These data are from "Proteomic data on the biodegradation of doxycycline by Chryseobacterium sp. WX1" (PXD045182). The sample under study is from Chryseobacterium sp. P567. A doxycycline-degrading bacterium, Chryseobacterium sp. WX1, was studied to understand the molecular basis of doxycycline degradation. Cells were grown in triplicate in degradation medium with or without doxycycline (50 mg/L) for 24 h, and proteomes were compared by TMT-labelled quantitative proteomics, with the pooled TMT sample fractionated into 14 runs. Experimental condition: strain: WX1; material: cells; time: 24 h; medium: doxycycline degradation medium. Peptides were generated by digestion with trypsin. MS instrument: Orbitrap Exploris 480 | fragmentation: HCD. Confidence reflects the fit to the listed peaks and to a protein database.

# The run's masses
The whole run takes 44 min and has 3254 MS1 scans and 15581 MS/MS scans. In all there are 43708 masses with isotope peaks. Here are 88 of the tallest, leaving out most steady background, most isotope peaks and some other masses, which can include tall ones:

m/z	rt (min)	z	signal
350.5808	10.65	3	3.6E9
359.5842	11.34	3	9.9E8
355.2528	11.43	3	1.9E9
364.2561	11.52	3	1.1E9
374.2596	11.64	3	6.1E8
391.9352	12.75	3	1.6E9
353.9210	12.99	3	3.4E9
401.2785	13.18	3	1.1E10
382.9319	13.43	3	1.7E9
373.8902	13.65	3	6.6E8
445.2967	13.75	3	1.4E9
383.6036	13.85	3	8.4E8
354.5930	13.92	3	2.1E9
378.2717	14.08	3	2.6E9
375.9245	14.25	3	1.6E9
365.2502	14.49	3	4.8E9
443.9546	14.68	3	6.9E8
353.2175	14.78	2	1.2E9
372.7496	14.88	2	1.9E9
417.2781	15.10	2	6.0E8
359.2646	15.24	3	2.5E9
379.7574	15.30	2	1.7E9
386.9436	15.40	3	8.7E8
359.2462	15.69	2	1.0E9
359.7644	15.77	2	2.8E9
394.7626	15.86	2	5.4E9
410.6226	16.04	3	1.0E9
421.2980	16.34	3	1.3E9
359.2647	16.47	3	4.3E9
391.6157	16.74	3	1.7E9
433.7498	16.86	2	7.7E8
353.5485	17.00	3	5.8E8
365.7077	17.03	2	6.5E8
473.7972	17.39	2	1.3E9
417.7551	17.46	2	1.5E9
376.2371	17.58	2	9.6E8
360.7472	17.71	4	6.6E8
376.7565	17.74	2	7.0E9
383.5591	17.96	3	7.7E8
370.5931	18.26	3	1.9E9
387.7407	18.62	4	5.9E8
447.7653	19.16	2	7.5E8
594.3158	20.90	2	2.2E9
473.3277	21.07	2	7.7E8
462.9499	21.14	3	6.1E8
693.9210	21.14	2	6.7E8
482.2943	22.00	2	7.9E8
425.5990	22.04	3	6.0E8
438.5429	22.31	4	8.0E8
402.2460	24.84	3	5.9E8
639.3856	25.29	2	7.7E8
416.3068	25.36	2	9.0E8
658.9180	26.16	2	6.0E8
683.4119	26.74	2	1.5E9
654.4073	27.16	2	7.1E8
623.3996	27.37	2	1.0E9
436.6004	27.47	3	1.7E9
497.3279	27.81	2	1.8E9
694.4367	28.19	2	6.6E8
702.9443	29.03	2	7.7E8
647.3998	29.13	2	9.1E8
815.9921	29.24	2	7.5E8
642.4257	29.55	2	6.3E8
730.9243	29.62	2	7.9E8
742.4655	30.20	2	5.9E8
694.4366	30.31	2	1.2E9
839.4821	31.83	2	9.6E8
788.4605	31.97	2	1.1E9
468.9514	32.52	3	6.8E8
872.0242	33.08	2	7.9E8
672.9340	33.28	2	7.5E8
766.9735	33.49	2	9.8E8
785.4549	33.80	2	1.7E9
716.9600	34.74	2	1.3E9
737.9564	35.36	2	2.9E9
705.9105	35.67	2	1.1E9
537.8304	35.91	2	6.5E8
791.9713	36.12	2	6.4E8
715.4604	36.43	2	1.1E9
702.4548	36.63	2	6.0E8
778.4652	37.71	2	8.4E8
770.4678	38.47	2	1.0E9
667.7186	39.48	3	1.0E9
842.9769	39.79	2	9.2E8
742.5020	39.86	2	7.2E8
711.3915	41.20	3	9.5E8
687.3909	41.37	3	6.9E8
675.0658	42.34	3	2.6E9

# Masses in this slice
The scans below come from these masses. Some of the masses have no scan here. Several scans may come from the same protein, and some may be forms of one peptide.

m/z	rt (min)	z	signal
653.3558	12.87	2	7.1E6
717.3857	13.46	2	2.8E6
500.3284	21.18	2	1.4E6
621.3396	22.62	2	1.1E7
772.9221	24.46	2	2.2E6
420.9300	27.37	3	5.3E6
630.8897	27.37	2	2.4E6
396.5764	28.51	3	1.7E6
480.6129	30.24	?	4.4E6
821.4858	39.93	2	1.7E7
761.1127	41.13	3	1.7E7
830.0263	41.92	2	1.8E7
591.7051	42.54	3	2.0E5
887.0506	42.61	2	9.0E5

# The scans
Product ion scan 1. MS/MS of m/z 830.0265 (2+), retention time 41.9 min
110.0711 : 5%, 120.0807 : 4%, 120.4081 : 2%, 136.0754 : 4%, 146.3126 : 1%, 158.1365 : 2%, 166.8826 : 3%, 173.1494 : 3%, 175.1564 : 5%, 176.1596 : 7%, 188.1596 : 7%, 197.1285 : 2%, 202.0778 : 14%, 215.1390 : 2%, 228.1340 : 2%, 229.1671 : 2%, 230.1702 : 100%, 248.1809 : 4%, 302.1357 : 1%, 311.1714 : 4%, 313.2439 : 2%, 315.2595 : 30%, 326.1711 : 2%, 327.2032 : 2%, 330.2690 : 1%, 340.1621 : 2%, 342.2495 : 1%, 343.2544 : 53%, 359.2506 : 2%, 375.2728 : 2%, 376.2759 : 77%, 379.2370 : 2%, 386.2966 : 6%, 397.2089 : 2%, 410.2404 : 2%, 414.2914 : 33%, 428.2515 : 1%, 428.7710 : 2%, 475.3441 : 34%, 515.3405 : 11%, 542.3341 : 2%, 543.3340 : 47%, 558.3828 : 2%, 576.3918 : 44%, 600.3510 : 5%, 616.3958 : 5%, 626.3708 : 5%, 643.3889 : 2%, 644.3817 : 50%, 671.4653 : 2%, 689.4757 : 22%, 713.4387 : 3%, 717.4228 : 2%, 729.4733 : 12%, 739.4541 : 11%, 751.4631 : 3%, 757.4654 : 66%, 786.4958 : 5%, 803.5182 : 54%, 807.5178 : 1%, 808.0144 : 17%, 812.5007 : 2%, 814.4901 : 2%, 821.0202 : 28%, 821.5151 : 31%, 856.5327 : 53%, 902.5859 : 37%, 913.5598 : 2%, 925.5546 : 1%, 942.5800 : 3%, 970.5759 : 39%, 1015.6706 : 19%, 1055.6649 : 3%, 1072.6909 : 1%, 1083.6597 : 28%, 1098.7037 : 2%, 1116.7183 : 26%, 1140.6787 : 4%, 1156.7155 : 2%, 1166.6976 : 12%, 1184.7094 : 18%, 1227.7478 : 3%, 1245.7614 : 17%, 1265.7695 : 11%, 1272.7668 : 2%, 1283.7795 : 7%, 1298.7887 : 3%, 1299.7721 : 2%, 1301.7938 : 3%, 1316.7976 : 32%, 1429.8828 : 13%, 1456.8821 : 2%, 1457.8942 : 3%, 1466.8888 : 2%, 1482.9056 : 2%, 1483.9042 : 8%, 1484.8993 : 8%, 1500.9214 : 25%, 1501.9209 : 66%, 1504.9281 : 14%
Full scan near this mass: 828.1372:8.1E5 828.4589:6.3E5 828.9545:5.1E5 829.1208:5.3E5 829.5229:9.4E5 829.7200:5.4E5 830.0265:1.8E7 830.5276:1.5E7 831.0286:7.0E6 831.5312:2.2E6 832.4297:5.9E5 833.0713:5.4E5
Plausible peptides:
1) (tmt)-LAETLVNLTVK(tmt), probability 99%
From: Large ribosomal subunit protein bL12 (rplL, A0A411DIF4, Chryseobacterium indologenes)
Ions assigned: 197.1285 is int(TL-H2O) | 215.1390 is int(TL) | 228.1340 is int(NL) | 230.1702 is tag ion | 302.1357 is int(AET) | 315.2595 is a1 | 327.2032 is int(LVN) | 343.2544 is b1 | 359.2506 is y1-NH3 | 376.2759 is y1 | 386.2966 is a2 | 414.2914 is b2 | 428.2515 is int(TLVN) | 475.3441 is y2 | 515.3405 is a3 | 543.3340 is b3 | 558.3828 is y3-H2O | 576.3918 is y3 | 626.3708 is b4-H2O | 644.3817 is b4 | 671.4653 is y4-H2O | 689.4757 is y4 | 729.4733 is a5 | 739.4541 is b5-H2O | 757.4654 is b5 | 786.4958 is y5-NH3 | 803.5182 is y5 | 821.0202 is prec-H2O²⁺ | 821.5151 is prec-NH3²⁺ | 856.5327 is b6 | 902.5859 is y6 | 942.5800 is a7 | 970.5759 is b7 | 1015.6706 is y7 | 1055.6649 is a8 | 1083.6597 is b8 | 1098.7037 is y8-H2O | 1116.7183 is y8 | 1156.7155 is a9 | 1166.6976 is b9-H2O | 1184.7094 is b9 | 1227.7478 is y9-H2O | 1245.7614 is y9 | 1265.7695 is b10-H2O | 1283.7795 is b10 | 1298.7887 is y10-H2O | 1299.7721 is y10-NH3 | 1316.7976 is y10

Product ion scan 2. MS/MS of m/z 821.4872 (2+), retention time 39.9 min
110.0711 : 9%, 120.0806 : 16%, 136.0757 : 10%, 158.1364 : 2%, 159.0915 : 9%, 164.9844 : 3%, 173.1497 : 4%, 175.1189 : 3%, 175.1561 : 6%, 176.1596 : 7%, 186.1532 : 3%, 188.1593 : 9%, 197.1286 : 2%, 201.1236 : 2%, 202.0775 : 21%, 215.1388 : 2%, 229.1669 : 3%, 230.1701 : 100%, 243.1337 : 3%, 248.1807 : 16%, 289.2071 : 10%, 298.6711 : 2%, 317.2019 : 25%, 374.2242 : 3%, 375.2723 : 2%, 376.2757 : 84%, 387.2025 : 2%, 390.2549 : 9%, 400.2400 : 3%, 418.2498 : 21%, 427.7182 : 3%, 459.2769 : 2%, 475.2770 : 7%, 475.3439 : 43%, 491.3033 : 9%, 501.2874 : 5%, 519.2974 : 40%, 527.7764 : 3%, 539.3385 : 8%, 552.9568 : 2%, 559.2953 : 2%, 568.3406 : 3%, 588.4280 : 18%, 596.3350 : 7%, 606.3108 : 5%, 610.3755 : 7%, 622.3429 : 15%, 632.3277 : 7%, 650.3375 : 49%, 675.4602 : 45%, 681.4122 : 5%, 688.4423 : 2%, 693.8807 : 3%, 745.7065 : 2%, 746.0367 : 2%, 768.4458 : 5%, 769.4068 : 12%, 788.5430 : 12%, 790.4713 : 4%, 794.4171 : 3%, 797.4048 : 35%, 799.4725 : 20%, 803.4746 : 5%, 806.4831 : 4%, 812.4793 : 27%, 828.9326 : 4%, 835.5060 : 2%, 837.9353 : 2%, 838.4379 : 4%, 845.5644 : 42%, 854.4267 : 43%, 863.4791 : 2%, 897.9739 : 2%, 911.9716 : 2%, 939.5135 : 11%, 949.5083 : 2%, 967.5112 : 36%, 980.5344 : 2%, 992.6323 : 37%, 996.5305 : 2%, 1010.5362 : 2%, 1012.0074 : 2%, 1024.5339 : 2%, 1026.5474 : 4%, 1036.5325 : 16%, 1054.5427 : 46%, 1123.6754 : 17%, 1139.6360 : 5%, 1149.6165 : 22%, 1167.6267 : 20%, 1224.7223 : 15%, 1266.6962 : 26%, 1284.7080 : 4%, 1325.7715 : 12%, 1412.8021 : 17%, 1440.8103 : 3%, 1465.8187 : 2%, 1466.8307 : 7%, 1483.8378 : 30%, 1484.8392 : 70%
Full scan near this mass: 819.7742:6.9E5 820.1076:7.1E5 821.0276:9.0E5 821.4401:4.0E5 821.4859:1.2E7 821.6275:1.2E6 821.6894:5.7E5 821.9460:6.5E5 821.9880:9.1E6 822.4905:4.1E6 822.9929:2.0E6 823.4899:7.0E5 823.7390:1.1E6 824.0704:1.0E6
Plausible peptides:
1) (tmt)-STTMFGLSIVK(tmt), probability 99%
From: Efflux RND transporter permease subunit (EU348_02275, A0A411DI43, Chryseobacterium indologenes)
Ions assigned: 120.0806 is imm(F) | 201.1236 is int(LS) | 230.1701 is tag ion | 289.2071 is a1 | 317.2019 is b1 | 376.2757 is y1 | 390.2549 is a2 | 400.2400 is b2-H2O | 418.2498 is b2 | 475.3439 is y2 | 491.3033 is a3 | 501.2874 is b3-H2O | 519.2974 is b3 | 588.4280 is y3 | 622.3429 is a4 | 632.3277 is b4-H2O | 650.3375 is b4 | 675.4602 is y4 | 769.4068 is a5 | 788.5430 is y5 | 797.4048 is b5 | 812.4793 is prec-H2O²⁺ | 845.5644 is y6 | 854.4267 is b6 | 939.5135 is a7 | 949.5083 is b7-H2O | 967.5112 is b7 | 992.6323 is y7 | 1026.5474 is a8 | 1036.5325 is b8-H2O | 1054.5427 is b8 | 1123.6754 is y8 | 1139.6360 is a9 | 1149.6165 is b9-H2O | 1167.6267 is b9 | 1224.7223 is y9 | 1266.6962 is b10 | 1325.7715 is y10

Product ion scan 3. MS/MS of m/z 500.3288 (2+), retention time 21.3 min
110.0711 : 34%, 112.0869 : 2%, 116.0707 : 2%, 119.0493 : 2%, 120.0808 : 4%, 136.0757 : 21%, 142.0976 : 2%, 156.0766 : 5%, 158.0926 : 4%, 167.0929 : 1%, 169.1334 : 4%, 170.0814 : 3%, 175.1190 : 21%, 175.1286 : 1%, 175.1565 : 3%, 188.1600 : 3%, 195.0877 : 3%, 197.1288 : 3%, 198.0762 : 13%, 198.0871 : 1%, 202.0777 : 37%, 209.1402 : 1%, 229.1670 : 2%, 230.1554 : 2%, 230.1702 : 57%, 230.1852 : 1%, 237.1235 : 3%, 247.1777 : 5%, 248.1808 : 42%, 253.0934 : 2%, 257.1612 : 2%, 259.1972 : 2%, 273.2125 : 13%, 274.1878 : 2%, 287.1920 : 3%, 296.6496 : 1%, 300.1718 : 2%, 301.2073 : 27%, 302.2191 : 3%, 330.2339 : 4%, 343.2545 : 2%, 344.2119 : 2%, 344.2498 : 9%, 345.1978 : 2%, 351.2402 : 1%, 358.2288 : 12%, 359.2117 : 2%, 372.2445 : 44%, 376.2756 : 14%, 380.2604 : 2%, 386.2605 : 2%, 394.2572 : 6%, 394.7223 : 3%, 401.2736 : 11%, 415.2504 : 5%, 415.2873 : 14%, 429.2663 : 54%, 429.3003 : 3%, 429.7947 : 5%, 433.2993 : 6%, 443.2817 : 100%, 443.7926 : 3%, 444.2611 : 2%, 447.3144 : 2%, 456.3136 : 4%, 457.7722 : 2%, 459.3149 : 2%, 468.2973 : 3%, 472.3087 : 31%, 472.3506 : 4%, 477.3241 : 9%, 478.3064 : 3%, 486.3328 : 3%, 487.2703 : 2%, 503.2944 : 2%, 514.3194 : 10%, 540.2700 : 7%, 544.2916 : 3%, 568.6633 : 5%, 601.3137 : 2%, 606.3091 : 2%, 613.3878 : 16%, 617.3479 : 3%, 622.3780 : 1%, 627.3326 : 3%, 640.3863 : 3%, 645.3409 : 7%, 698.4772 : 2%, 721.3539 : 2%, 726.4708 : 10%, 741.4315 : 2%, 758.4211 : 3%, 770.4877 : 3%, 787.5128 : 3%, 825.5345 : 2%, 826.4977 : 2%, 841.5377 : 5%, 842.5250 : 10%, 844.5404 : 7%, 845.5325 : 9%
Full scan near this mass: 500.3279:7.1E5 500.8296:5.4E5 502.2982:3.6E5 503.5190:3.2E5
Plausible peptides:
1) (tmt)-GQVVLVR, probability 70%
From: a variant or close relative of RHS repeat-associated core domain-containing protein (EU348_08580, A0A411DLI6, Chryseobacterium indologenes), if the peptide is right
Ions assigned: 112.0869 is imm(R-NH3) | 158.0926 is y1-NH3 | 175.1190 is y1 | 230.1702 is tag ion | 257.1612 is y2-NH3 | 259.1972 is a1 | 274.1878 is y2 | 287.1920 is b1 | 415.2504 is b2 | 514.3194 is b3 | 613.3878 is b4 | 698.4772 is a5 | 726.4708 is b5 | 825.5345 is b6

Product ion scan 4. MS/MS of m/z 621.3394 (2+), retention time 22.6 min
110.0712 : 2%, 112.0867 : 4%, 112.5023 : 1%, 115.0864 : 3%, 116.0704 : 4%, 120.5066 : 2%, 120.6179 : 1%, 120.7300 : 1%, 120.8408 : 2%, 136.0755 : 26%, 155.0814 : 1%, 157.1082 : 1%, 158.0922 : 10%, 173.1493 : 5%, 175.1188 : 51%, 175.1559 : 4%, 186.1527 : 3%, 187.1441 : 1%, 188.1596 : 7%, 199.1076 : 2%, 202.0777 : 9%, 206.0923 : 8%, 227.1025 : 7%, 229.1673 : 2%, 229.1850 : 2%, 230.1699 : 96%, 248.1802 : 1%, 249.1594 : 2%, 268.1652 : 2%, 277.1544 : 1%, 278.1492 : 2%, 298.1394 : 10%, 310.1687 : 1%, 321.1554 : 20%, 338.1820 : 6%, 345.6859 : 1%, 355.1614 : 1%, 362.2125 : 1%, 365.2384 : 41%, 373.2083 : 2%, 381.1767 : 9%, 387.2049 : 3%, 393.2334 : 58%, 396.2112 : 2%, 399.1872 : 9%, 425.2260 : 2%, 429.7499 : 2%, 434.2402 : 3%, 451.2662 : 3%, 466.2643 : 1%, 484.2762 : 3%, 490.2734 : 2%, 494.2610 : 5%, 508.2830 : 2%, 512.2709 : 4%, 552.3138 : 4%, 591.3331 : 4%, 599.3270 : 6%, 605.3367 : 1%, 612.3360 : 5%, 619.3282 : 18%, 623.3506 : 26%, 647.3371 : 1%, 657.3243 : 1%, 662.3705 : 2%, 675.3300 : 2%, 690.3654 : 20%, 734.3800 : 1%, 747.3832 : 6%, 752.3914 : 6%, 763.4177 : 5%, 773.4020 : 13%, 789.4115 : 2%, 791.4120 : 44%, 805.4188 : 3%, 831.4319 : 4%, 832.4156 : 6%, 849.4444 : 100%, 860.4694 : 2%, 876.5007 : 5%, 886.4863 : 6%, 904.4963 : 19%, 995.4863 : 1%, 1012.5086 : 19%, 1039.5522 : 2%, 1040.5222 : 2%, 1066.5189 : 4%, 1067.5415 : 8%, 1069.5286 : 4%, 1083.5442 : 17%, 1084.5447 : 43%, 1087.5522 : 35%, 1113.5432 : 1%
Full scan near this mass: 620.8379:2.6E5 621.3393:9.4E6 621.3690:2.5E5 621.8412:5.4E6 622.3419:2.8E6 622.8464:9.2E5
Plausible peptides:
1) (tmt)-YPEATIYR, probability 99%
From: Oxidoreductase (EG352_11595, A0AAD0YW70, Chryseobacterium indologenes)
Ions assigned: 112.0867 is imm(R-NH3) | 136.0755 is imm(Y) | 157.1082 is y1-H2O | 158.0922 is y1-NH3 | 175.1188 is y1 | 199.1076 is int(PE-CO) | 227.1025 is int(PE) | 230.1699 is tag ion | 249.1594 is int(IY-CO) | 277.1544 is int(IY) | 298.1394 is int(PEA) | 321.1554 is y2-NH3 | 338.1820 is y2 | 365.2384 is a1 | 393.2334 is b1 | 399.1872 is int(PEAT) | 425.2260 is y7²⁺ | 434.2402 is y3-NH3 | 451.2662 is y3 | 512.2709 is int(PEATI) | 552.3138 is y4 | 591.3331 is a3 | 605.3367 is y5-H2O | 612.3360 is prec-H2O²⁺ | 619.3282 is b3 | 623.3506 is y5 | 662.3705 is a4 | 675.3300 is int(PEATIY) | 690.3654 is b4 | 734.3800 is y6-H2O | 752.3914 is y6 | 763.4177 is a5 | 773.4020 is b5-H2O | 791.4120 is b5 | 831.4319 is y7-H2O | 832.4156 is y7-NH3 | 849.4444 is y7 | 876.5007 is a6 | 886.4863 is b6-H2O | 904.4963 is b6

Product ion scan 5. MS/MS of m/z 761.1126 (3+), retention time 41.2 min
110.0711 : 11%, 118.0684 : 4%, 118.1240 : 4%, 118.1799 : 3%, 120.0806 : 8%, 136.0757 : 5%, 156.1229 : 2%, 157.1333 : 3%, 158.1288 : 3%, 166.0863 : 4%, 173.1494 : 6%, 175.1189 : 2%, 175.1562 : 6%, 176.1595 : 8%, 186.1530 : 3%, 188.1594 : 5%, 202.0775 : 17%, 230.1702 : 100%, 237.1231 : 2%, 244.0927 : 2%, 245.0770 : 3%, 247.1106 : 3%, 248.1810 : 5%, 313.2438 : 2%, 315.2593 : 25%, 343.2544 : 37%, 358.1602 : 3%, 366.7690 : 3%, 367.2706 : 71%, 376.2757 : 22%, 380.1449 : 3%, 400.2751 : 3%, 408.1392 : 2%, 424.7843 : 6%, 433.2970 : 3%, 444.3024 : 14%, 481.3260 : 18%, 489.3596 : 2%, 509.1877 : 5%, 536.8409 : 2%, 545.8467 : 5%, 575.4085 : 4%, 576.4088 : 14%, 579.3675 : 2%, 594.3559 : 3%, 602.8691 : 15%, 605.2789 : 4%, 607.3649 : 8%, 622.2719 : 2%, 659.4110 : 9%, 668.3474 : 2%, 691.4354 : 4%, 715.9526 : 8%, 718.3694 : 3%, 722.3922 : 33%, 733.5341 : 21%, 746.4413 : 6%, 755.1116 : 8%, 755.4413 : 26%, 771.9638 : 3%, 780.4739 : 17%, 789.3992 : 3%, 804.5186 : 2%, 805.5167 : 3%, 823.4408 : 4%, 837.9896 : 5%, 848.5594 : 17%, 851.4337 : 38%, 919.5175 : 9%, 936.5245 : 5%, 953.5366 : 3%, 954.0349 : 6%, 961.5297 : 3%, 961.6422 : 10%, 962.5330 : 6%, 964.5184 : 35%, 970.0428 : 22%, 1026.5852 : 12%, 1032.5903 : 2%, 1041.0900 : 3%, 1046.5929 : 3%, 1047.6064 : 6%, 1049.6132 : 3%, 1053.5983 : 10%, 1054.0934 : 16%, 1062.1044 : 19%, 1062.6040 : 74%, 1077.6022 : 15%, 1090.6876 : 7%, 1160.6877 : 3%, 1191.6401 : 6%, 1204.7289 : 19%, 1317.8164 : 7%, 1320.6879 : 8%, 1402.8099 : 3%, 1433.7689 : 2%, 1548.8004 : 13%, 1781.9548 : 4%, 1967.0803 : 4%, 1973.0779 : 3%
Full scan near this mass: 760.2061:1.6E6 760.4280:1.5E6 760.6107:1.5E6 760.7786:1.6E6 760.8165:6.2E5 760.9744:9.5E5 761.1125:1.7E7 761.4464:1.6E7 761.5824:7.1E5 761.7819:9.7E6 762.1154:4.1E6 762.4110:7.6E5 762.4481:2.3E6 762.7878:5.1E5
Plausible peptides:
1) (tmt)-ITYDELINEIDK(tmt)K(tmt), probability 99%
From: Efflux RND transporter permease subunit (EU348_02275, A0A411DI43, Chryseobacterium indologenes)
Ions assigned: 136.0757 is imm(Y) | 230.1702 is tag ion | 244.0927 is int(NE) | 245.0770 is int(DE) | 315.2593 is a1 | 343.2544 is b1 | 358.1602 is int(DEL) | 367.2706 is y2²⁺ | 376.2757 is y1 | 380.1449 is int(TYD) | 408.1392 is int(YDE) | 424.7843 is y3²⁺ | 444.3024 is b2 | 481.3260 is y4²⁺ | 509.1877 is int(TYDE) | 536.8409 is y5-H2O²⁺ | 545.8467 is y5²⁺ | 579.3675 is a3 | 594.3559 is y6-NH3²⁺ | 602.8691 is y6²⁺ | 607.3649 is b3 | 659.4110 is y7²⁺ | 715.9526 is y8²⁺ | 722.3922 is b4 | 733.5341 is y2 | 755.1116 is prec-H2O³⁺ | 755.4413 is prec-NH3³⁺ | 771.9638 is y9-NH3²⁺ | 780.4739 is y9²⁺ | 823.4408 is a5 | 837.9896 is y10²⁺ | 848.5594 is y3 | 851.4337 is b5 | 919.5175 is y11²⁺ | 936.5245 is a6 | 953.5366 is b12²⁺ | 954.0349 is b12²⁺ isotope | 961.5297 is y12-NH3²⁺ | 961.6422 is y4 | 964.5184 is b6 | 970.0428 is y12²⁺ | 1049.6132 is a7 | 1077.6022 is b7 | 1090.6876 is y5 | 1191.6401 is b8 | 1204.7289 is y6 | 1317.8164 is y7 | 1320.6879 is b9 | 1433.7689 is b10 | 1548.8004 is b11

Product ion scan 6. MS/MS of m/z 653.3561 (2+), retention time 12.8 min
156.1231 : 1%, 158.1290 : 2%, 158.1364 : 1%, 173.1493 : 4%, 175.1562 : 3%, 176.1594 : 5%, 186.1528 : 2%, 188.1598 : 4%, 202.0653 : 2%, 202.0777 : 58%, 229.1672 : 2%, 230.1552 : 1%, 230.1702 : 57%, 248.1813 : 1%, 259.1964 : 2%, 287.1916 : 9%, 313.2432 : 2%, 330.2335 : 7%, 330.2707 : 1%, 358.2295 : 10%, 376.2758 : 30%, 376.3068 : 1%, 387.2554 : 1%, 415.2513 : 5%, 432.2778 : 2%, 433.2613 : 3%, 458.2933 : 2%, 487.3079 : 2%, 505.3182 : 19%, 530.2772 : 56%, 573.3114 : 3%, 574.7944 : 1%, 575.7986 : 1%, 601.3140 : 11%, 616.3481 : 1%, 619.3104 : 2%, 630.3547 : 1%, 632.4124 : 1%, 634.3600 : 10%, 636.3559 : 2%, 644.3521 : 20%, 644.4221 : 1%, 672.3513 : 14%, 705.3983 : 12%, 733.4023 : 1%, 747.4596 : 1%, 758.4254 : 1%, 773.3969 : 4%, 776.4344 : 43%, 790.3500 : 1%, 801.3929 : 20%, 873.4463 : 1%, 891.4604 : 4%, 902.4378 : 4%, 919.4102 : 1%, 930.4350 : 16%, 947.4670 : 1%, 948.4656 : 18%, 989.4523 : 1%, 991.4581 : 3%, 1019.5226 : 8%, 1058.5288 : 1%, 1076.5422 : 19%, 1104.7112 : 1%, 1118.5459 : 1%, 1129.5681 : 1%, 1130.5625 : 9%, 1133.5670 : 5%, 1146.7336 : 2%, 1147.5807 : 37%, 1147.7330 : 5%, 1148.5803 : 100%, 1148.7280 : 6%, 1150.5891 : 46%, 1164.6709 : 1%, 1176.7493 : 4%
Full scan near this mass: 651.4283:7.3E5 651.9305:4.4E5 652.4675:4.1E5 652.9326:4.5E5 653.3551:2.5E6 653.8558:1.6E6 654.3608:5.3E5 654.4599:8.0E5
Plausible peptides:
1) (tmt)-GAGDAAEEK(tmt), probability 99%
From: Large ribosomal subunit protein bL12 (rplL, A0A411DIF4, Chryseobacterium indologenes)
Ions assigned: 230.1702 is tag ion | 259.1964 is a1 | 287.1916 is b1 | 330.2335 is a2 | 358.2295 is b2 | 376.2758 is y1 | 387.2554 is a3 | 415.2513 is b3 | 487.3079 is y2-H2O | 505.3182 is y2 | 530.2772 is b4 | 601.3140 is b5 | 616.3481 is y3-H2O | 634.3600 is y3 | 644.3521 is prec-H2O²⁺ | 672.3513 is b6 | 705.3983 is y4 | 758.4254 is y5-H2O | 773.3969 is a7 | 776.4344 is y5 | 801.3929 is b7 | 873.4463 is y6-H2O | 891.4604 is y6 | 902.4378 is a8 | 930.4350 is b8 | 1019.5226 is y8

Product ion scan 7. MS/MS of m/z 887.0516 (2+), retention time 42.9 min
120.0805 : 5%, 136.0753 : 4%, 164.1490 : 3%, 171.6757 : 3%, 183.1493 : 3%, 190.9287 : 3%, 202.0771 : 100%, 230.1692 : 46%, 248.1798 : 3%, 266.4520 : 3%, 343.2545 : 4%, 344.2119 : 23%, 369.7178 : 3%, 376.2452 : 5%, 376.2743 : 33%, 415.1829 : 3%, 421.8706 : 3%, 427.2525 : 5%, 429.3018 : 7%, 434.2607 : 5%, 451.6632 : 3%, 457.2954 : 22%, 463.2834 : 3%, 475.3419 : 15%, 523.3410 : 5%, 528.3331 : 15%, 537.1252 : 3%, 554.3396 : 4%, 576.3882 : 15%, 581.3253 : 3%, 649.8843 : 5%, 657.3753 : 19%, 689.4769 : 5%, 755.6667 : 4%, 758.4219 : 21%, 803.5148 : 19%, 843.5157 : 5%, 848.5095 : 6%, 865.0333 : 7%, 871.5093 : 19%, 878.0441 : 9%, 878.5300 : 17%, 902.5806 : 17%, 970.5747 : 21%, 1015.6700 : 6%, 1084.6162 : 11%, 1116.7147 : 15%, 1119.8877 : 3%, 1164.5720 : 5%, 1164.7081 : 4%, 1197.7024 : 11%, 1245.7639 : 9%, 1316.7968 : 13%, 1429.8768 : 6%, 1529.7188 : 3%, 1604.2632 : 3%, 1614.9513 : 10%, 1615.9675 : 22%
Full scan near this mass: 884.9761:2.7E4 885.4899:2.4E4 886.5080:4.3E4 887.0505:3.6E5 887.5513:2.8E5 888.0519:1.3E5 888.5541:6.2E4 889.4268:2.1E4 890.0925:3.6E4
Relative to scan 1, this peptide measures about 114.05 Da heavier. Recurring here: that scan's y3, y4, y5, y6, y7, y8, y9 and y10. Shifted by that mass: scan 1's b1 to 457.2954 (b2 here), b2 to 528.3331 (b3 here), b3 to 657.3753 (b4 here), b4 to 758.4219 (b5 here), b5 to 871.5093 (b6 here).
Plausible peptides:
1) (tmt)-NLAETLVNLTVK(tmt), probability 99%
From: Large ribosomal subunit protein bL12 (rplL, A0A411DIF4, Chryseobacterium indologenes)
Ions assigned: 230.1692 is tag ion | 344.2119 is b1 | 376.2743 is y1 | 429.3018 is a2 | 457.2954 is b2 | 475.3419 is y2 | 528.3331 is b3 | 576.3882 is y3 | 657.3753 is b4 | 689.4769 is y4 | 758.4219 is b5 | 803.5148 is y5 | 843.5157 is a6 | 871.5093 is b6 | 878.0441 is prec-H2O²⁺ | 878.5300 is prec-NH3²⁺ | 902.5806 is y6 | 970.5747 is b7 | 1015.6700 is y7 | 1084.6162 is b8 | 1116.7147 is y8 | 1197.7024 is b9 | 1245.7639 is y9 | 1316.7968 is y10 | 1429.8768 is y11

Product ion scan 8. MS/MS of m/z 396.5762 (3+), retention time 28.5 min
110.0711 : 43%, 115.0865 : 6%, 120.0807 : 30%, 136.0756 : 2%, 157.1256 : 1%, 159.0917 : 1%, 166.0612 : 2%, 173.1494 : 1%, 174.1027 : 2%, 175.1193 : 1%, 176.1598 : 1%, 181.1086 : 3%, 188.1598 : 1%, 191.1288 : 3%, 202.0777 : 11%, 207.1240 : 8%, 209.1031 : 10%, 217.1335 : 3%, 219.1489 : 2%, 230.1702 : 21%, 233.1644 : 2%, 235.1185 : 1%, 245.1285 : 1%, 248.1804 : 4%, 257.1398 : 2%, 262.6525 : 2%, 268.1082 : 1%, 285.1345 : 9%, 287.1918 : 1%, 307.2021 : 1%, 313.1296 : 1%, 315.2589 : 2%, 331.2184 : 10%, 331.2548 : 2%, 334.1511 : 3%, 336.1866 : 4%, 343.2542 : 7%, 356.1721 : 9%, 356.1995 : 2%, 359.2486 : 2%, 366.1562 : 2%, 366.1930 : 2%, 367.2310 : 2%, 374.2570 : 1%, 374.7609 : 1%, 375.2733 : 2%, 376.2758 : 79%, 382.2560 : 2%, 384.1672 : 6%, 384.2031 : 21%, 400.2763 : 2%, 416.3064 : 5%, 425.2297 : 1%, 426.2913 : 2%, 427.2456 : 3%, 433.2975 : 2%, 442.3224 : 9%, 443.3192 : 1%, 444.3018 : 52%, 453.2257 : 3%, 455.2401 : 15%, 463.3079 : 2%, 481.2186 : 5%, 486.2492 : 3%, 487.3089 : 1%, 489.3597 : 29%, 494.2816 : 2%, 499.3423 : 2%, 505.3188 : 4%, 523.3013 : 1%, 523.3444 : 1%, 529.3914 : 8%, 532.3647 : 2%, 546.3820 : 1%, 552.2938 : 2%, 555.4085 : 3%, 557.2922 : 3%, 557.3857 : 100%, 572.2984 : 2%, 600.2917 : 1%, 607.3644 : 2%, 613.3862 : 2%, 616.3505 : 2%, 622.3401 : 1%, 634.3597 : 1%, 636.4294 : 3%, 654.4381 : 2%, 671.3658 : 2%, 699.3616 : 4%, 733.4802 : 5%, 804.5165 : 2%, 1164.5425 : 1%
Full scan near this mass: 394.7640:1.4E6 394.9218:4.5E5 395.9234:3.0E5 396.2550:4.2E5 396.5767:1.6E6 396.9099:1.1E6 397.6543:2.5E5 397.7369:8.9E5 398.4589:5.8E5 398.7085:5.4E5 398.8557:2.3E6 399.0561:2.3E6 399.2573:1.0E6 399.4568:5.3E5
Plausible peptides:
1) VFHAPFLK(tmt), probability 98%
From: Oxidoreductase (EG352_11595, A0AAD0YW70, Chryseobacterium indologenes)
Ions assigned: 110.0711 is imm(H) | 120.0807 is imm(F) | 219.1489 is a2 | 230.1702 is tag ion | 356.1721 is int(FHA) | 359.2486 is y1-NH3 | 366.1930 is b3-H2O | 376.2758 is y1 | 384.2031 is b3 | 427.2456 is a4 | 453.2257 is int(FHAP) | 455.2401 is b4 | 489.3597 is y2 | 552.2938 is b5 | 636.4294 is y3 | 671.3658 is a6 | 699.3616 is b6 | 733.4802 is y4 | 804.5165 is y5

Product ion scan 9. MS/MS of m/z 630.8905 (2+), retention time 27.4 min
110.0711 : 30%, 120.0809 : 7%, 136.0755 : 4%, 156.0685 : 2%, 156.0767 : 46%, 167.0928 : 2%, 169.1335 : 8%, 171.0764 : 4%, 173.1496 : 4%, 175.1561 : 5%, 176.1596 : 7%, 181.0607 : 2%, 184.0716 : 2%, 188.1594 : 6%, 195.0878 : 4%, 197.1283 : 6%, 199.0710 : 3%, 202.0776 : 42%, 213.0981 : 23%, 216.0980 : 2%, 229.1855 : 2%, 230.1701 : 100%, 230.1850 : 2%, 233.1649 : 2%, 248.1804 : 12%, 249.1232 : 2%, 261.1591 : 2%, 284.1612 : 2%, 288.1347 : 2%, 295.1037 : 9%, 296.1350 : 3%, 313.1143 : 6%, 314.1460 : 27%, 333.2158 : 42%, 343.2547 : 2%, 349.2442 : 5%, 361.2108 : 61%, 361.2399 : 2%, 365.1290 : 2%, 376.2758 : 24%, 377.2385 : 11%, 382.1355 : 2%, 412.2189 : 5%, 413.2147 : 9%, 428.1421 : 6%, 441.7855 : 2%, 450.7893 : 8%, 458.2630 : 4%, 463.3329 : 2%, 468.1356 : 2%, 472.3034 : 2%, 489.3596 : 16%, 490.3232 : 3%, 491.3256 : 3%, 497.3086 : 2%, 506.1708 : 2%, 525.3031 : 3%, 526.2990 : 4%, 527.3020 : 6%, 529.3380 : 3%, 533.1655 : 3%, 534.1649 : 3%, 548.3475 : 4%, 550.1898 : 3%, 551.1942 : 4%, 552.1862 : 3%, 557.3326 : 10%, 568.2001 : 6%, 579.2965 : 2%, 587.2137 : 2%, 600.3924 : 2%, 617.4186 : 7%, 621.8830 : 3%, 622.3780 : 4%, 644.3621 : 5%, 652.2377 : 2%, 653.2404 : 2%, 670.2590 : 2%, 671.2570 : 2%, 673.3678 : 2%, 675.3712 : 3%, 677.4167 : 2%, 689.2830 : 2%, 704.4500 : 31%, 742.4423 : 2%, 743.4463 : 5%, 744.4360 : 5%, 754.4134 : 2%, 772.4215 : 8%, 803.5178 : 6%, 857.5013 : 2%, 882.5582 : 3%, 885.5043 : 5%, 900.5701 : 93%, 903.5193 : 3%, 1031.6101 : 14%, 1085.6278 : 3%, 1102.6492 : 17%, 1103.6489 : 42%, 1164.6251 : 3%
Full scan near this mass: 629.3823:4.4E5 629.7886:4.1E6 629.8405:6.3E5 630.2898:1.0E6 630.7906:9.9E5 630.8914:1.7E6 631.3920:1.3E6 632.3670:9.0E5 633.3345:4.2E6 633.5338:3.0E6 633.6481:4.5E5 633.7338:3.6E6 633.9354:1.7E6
Plausible peptides:
1) (tmt)-MPVSQLK(tmt), probability 99%
From: Uncharacterized protein (EU348_07125, A0A411DKT2, Chryseobacterium indologenes)
Ions assigned: 230.1701 is tag ion | 284.1612 is int(PVS) | 333.2158 is a1 | 361.2108 is b1 | 376.2758 is y1 | 412.2189 is int(PVSQ) | 441.7855 is y6-H2O²⁺ | 450.7893 is y6²⁺ | 458.2630 is b2 | 489.3596 is y2 | 525.3031 is int(PVSQL) | 529.3380 is a3 | 557.3326 is b3 | 600.3924 is y3-NH3 | 617.4186 is y3 | 621.8830 is prec-H2O²⁺ | 622.3780 is prec-NH3²⁺ | 644.3621 is b4 | 704.4500 is y4 | 754.4134 is b5-H2O | 772.4215 is b5 | 803.5178 is y5 | 882.5582 is y6-H2O | 885.5043 is b6 | 900.5701 is y6

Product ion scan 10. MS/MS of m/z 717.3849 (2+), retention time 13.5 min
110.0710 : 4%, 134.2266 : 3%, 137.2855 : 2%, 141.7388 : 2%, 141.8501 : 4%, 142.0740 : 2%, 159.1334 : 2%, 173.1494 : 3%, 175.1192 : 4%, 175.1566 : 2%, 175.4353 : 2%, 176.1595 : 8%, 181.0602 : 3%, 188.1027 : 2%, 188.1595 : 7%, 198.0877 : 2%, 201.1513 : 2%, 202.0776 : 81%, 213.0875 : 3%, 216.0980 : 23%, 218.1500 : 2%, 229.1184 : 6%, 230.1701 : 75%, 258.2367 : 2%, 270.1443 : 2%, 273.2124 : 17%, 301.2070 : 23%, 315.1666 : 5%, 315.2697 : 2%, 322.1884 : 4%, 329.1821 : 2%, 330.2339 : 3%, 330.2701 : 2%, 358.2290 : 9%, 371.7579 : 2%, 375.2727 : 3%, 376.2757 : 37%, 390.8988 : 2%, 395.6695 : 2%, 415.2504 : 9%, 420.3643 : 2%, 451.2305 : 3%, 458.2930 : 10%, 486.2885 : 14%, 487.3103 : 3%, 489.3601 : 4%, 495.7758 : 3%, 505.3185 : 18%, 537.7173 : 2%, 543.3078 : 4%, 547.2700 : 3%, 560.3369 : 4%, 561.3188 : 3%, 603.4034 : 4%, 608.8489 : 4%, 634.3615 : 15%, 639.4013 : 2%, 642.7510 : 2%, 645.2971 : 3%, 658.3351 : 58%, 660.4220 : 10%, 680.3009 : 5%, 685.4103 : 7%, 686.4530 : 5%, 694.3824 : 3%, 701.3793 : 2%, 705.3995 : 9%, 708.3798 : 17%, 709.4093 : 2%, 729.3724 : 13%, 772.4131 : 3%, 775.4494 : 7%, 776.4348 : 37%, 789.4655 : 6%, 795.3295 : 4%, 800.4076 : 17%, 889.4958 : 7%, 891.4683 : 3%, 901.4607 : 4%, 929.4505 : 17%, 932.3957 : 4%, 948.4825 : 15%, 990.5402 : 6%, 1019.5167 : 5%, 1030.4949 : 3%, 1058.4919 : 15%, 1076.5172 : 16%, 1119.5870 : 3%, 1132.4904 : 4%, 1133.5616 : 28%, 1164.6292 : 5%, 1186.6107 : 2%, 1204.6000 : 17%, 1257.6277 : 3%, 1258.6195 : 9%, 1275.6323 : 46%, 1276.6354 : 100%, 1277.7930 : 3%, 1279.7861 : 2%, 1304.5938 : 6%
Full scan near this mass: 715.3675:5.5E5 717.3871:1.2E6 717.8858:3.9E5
Against scan 6, the neutral mass is about 128.06 Da heavier. The peaks in common include that scan's y1, y2, y3, y4, y5, y6 and y8. Shifted by that mass: that scan's b1 to 415.2504 (b3 here), b2 to 486.2885 (b4 here), b3 to 543.3078 (b5 here), b4 to 658.3351 (b6 here), b5 to 729.3724 (b7 here).
Plausible peptides:
1) (tmt)-AGGAGDAAEEK(tmt), probability 99%
From: Large ribosomal subunit protein bL12 (rplL, A0A411DIF4, Chryseobacterium indologenes)
Ions assigned: 230.1701 is tag ion | 273.2124 is a1 | 301.2070 is b1 | 330.2339 is a2 | 358.2290 is b2 | 376.2757 is y1 | 415.2504 is b3 | 458.2930 is a4 | 486.2885 is b4 | 487.3103 is y2-H2O | 505.3185 is y2 | 543.3078 is b5 | 634.3615 is y3 | 658.3351 is b6 | 701.3793 is a7 | 705.3995 is y4 | 708.3798 is prec-H2O²⁺ | 729.3724 is b7 | 772.4131 is a8 | 776.4348 is y5 | 800.4076 is b8 | 891.4683 is y6 | 901.4607 is a9 | 929.4505 is b9 | 948.4825 is y7 | 1019.5167 is y8 | 1030.4949 is a10 | 1058.4919 is b10 | 1133.5616 is y10

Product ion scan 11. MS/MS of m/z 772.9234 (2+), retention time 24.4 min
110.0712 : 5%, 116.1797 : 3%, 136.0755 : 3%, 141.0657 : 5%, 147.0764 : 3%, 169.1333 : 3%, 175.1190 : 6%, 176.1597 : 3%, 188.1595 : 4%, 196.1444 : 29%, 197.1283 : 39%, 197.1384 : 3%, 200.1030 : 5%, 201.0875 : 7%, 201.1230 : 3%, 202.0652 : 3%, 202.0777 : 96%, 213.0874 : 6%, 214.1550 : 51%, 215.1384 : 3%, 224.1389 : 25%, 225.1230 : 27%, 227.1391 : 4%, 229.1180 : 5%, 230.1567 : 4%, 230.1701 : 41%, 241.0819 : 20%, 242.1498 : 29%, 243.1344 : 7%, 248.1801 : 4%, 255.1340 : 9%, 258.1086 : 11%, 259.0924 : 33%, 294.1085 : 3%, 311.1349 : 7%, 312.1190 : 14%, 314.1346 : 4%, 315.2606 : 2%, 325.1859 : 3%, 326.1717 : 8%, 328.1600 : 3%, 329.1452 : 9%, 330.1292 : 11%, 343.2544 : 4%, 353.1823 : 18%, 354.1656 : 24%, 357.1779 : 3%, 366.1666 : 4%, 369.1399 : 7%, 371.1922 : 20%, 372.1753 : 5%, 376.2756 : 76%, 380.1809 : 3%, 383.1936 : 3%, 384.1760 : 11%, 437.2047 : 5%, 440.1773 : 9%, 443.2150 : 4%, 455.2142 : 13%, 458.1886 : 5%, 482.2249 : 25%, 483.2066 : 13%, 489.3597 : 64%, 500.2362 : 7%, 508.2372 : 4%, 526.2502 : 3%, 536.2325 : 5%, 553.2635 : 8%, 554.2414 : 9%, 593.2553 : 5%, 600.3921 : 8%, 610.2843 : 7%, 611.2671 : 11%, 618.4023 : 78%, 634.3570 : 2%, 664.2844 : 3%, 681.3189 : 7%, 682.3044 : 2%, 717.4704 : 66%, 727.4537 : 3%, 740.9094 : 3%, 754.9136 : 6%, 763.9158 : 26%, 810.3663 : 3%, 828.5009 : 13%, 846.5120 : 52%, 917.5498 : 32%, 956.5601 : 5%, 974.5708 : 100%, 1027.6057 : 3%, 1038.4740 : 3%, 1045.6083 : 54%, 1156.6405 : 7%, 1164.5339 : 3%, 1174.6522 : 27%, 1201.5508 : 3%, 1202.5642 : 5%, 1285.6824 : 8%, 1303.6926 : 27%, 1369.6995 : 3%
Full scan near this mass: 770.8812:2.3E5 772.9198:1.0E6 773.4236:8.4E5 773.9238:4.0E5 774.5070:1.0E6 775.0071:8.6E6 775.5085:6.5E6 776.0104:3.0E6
Plausible peptides:
1) QLEEAGAEVELK(tmt), probability 99%
From: Large ribosomal subunit protein bL12 (rplL, A0A411DIF4, Chryseobacterium indologenes)
Ions assigned: 200.1030 is int(AGA) | 201.0875 is int(EA) | 201.1230 is int(EV-CO) | 214.1550 is a2 | 215.1384 is int(LE-CO) | 224.1389 is b2-H2O | 225.1230 is b2-NH3 | 229.1180 is int(EV) | 230.1701 is tag ion | 241.0819 is int(EE-H2O) | 242.1498 is b2 | 243.1344 is int(LE) | 258.1086 is int(EAG) | 259.0924 is int(EE) | 312.1190 is int(EEA-H2O) | 329.1452 is int(EAGA) | 330.1292 is int(EEA) | 353.1823 is b3-H2O | 354.1656 is b3-NH3 | 357.1779 is int(GAEV) | 371.1922 is b3 | 372.1753 is int(LEE) | 376.2756 is y1 | 443.2150 is int(LEEA) | 482.2249 is b4-H2O | 483.2066 is b4-NH3 | 489.3597 is y2 | 500.2362 is b4 | 553.2635 is b5-H2O | 554.2414 is b5-NH3 | 600.3921 is y3-H2O | 610.2843 is b6-H2O | 611.2671 is b6-NH3 | 618.4023 is y3 | 681.3189 is b7-H2O | 682.3044 is b7-NH3 | 717.4704 is y4 | 763.9158 is prec-H2O²⁺ | 810.3663 is b8-H2O | 828.5009 is y5-H2O | 846.5120 is y5 | 917.5498 is y6 | 956.5601 is y7-H2O | 974.5708 is y7 | 1027.6057 is y8-H2O | 1038.4740 is b10-H2O | 1045.6083 is y8 | 1156.6405 is y9-H2O | 1174.6522 is y9 | 1285.6824 is y10-H2O | 1303.6926 is y10

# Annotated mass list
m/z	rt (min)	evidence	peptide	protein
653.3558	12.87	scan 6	(tmt)-GAGDAAEEK(tmt)	rplL
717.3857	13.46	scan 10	(tmt)-AGGAGDAAEEK(tmt)	rplL
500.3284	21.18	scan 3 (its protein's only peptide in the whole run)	(tmt)-GQVVLVR (uncertain)	a variant or close relative of RHS repeat-associated core domain-containing protein (A0A411DLI6), if the peptide is right (rests on one peptide)
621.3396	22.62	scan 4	(tmt)-YPEATIYR	Oxidoreductase (A0AAD0YW70)
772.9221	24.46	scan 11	QLEEAGAEVELK(tmt)	rplL
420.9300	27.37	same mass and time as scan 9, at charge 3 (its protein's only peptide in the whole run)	(tmt)-MPVSQLK(tmt)	Uncharacterized protein (A0A411DKT2) (rests on one peptide)
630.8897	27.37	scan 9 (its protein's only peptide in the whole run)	(tmt)-MPVSQLK(tmt)	Uncharacterized protein (A0A411DKT2) (rests on one peptide)
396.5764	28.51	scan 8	VFHAPFLK(tmt)	Oxidoreductase (A0AAD0YW70)
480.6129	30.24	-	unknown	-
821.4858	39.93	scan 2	(tmt)-STTMFGLSIVK(tmt)	Efflux RND transporter permease subunit (A0A411DI43)
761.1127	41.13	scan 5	(tmt)-ITYDELINEIDK(tmt)K(tmt)	Efflux RND transporter permease subunit (A0A411DI43)
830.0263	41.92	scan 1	(tmt)-LAETLVNLTVK(tmt)	rplL
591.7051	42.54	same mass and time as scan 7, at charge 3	(tmt)-NLAETLVNLTVK(tmt)	rplL
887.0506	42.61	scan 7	(tmt)-NLAETLVNLTVK(tmt)	rplL

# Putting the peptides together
- Scans 1, 6, 7, 10 and 11: 5 peptides of Large ribosomal subunit protein bL12 (rplL, A0A411DIF4, Chryseobacterium indologenes). These scans cover residues 6-17, 43-53 and 111-122 of its 122 residues.
- Scans 2 and 5: 2 peptides of Efflux RND transporter permease subunit (EU348_02275, A0A411DI43, Chryseobacterium indologenes). These scans cover residues 87-97 and 636-648 of its 1032 residues.
- Scans 4 and 8: 2 peptides of Oxidoreductase (EG352_11595, A0AAD0YW70, Chryseobacterium indologenes). These scans cover residues 17-24 and 46-53 of its 351 residues.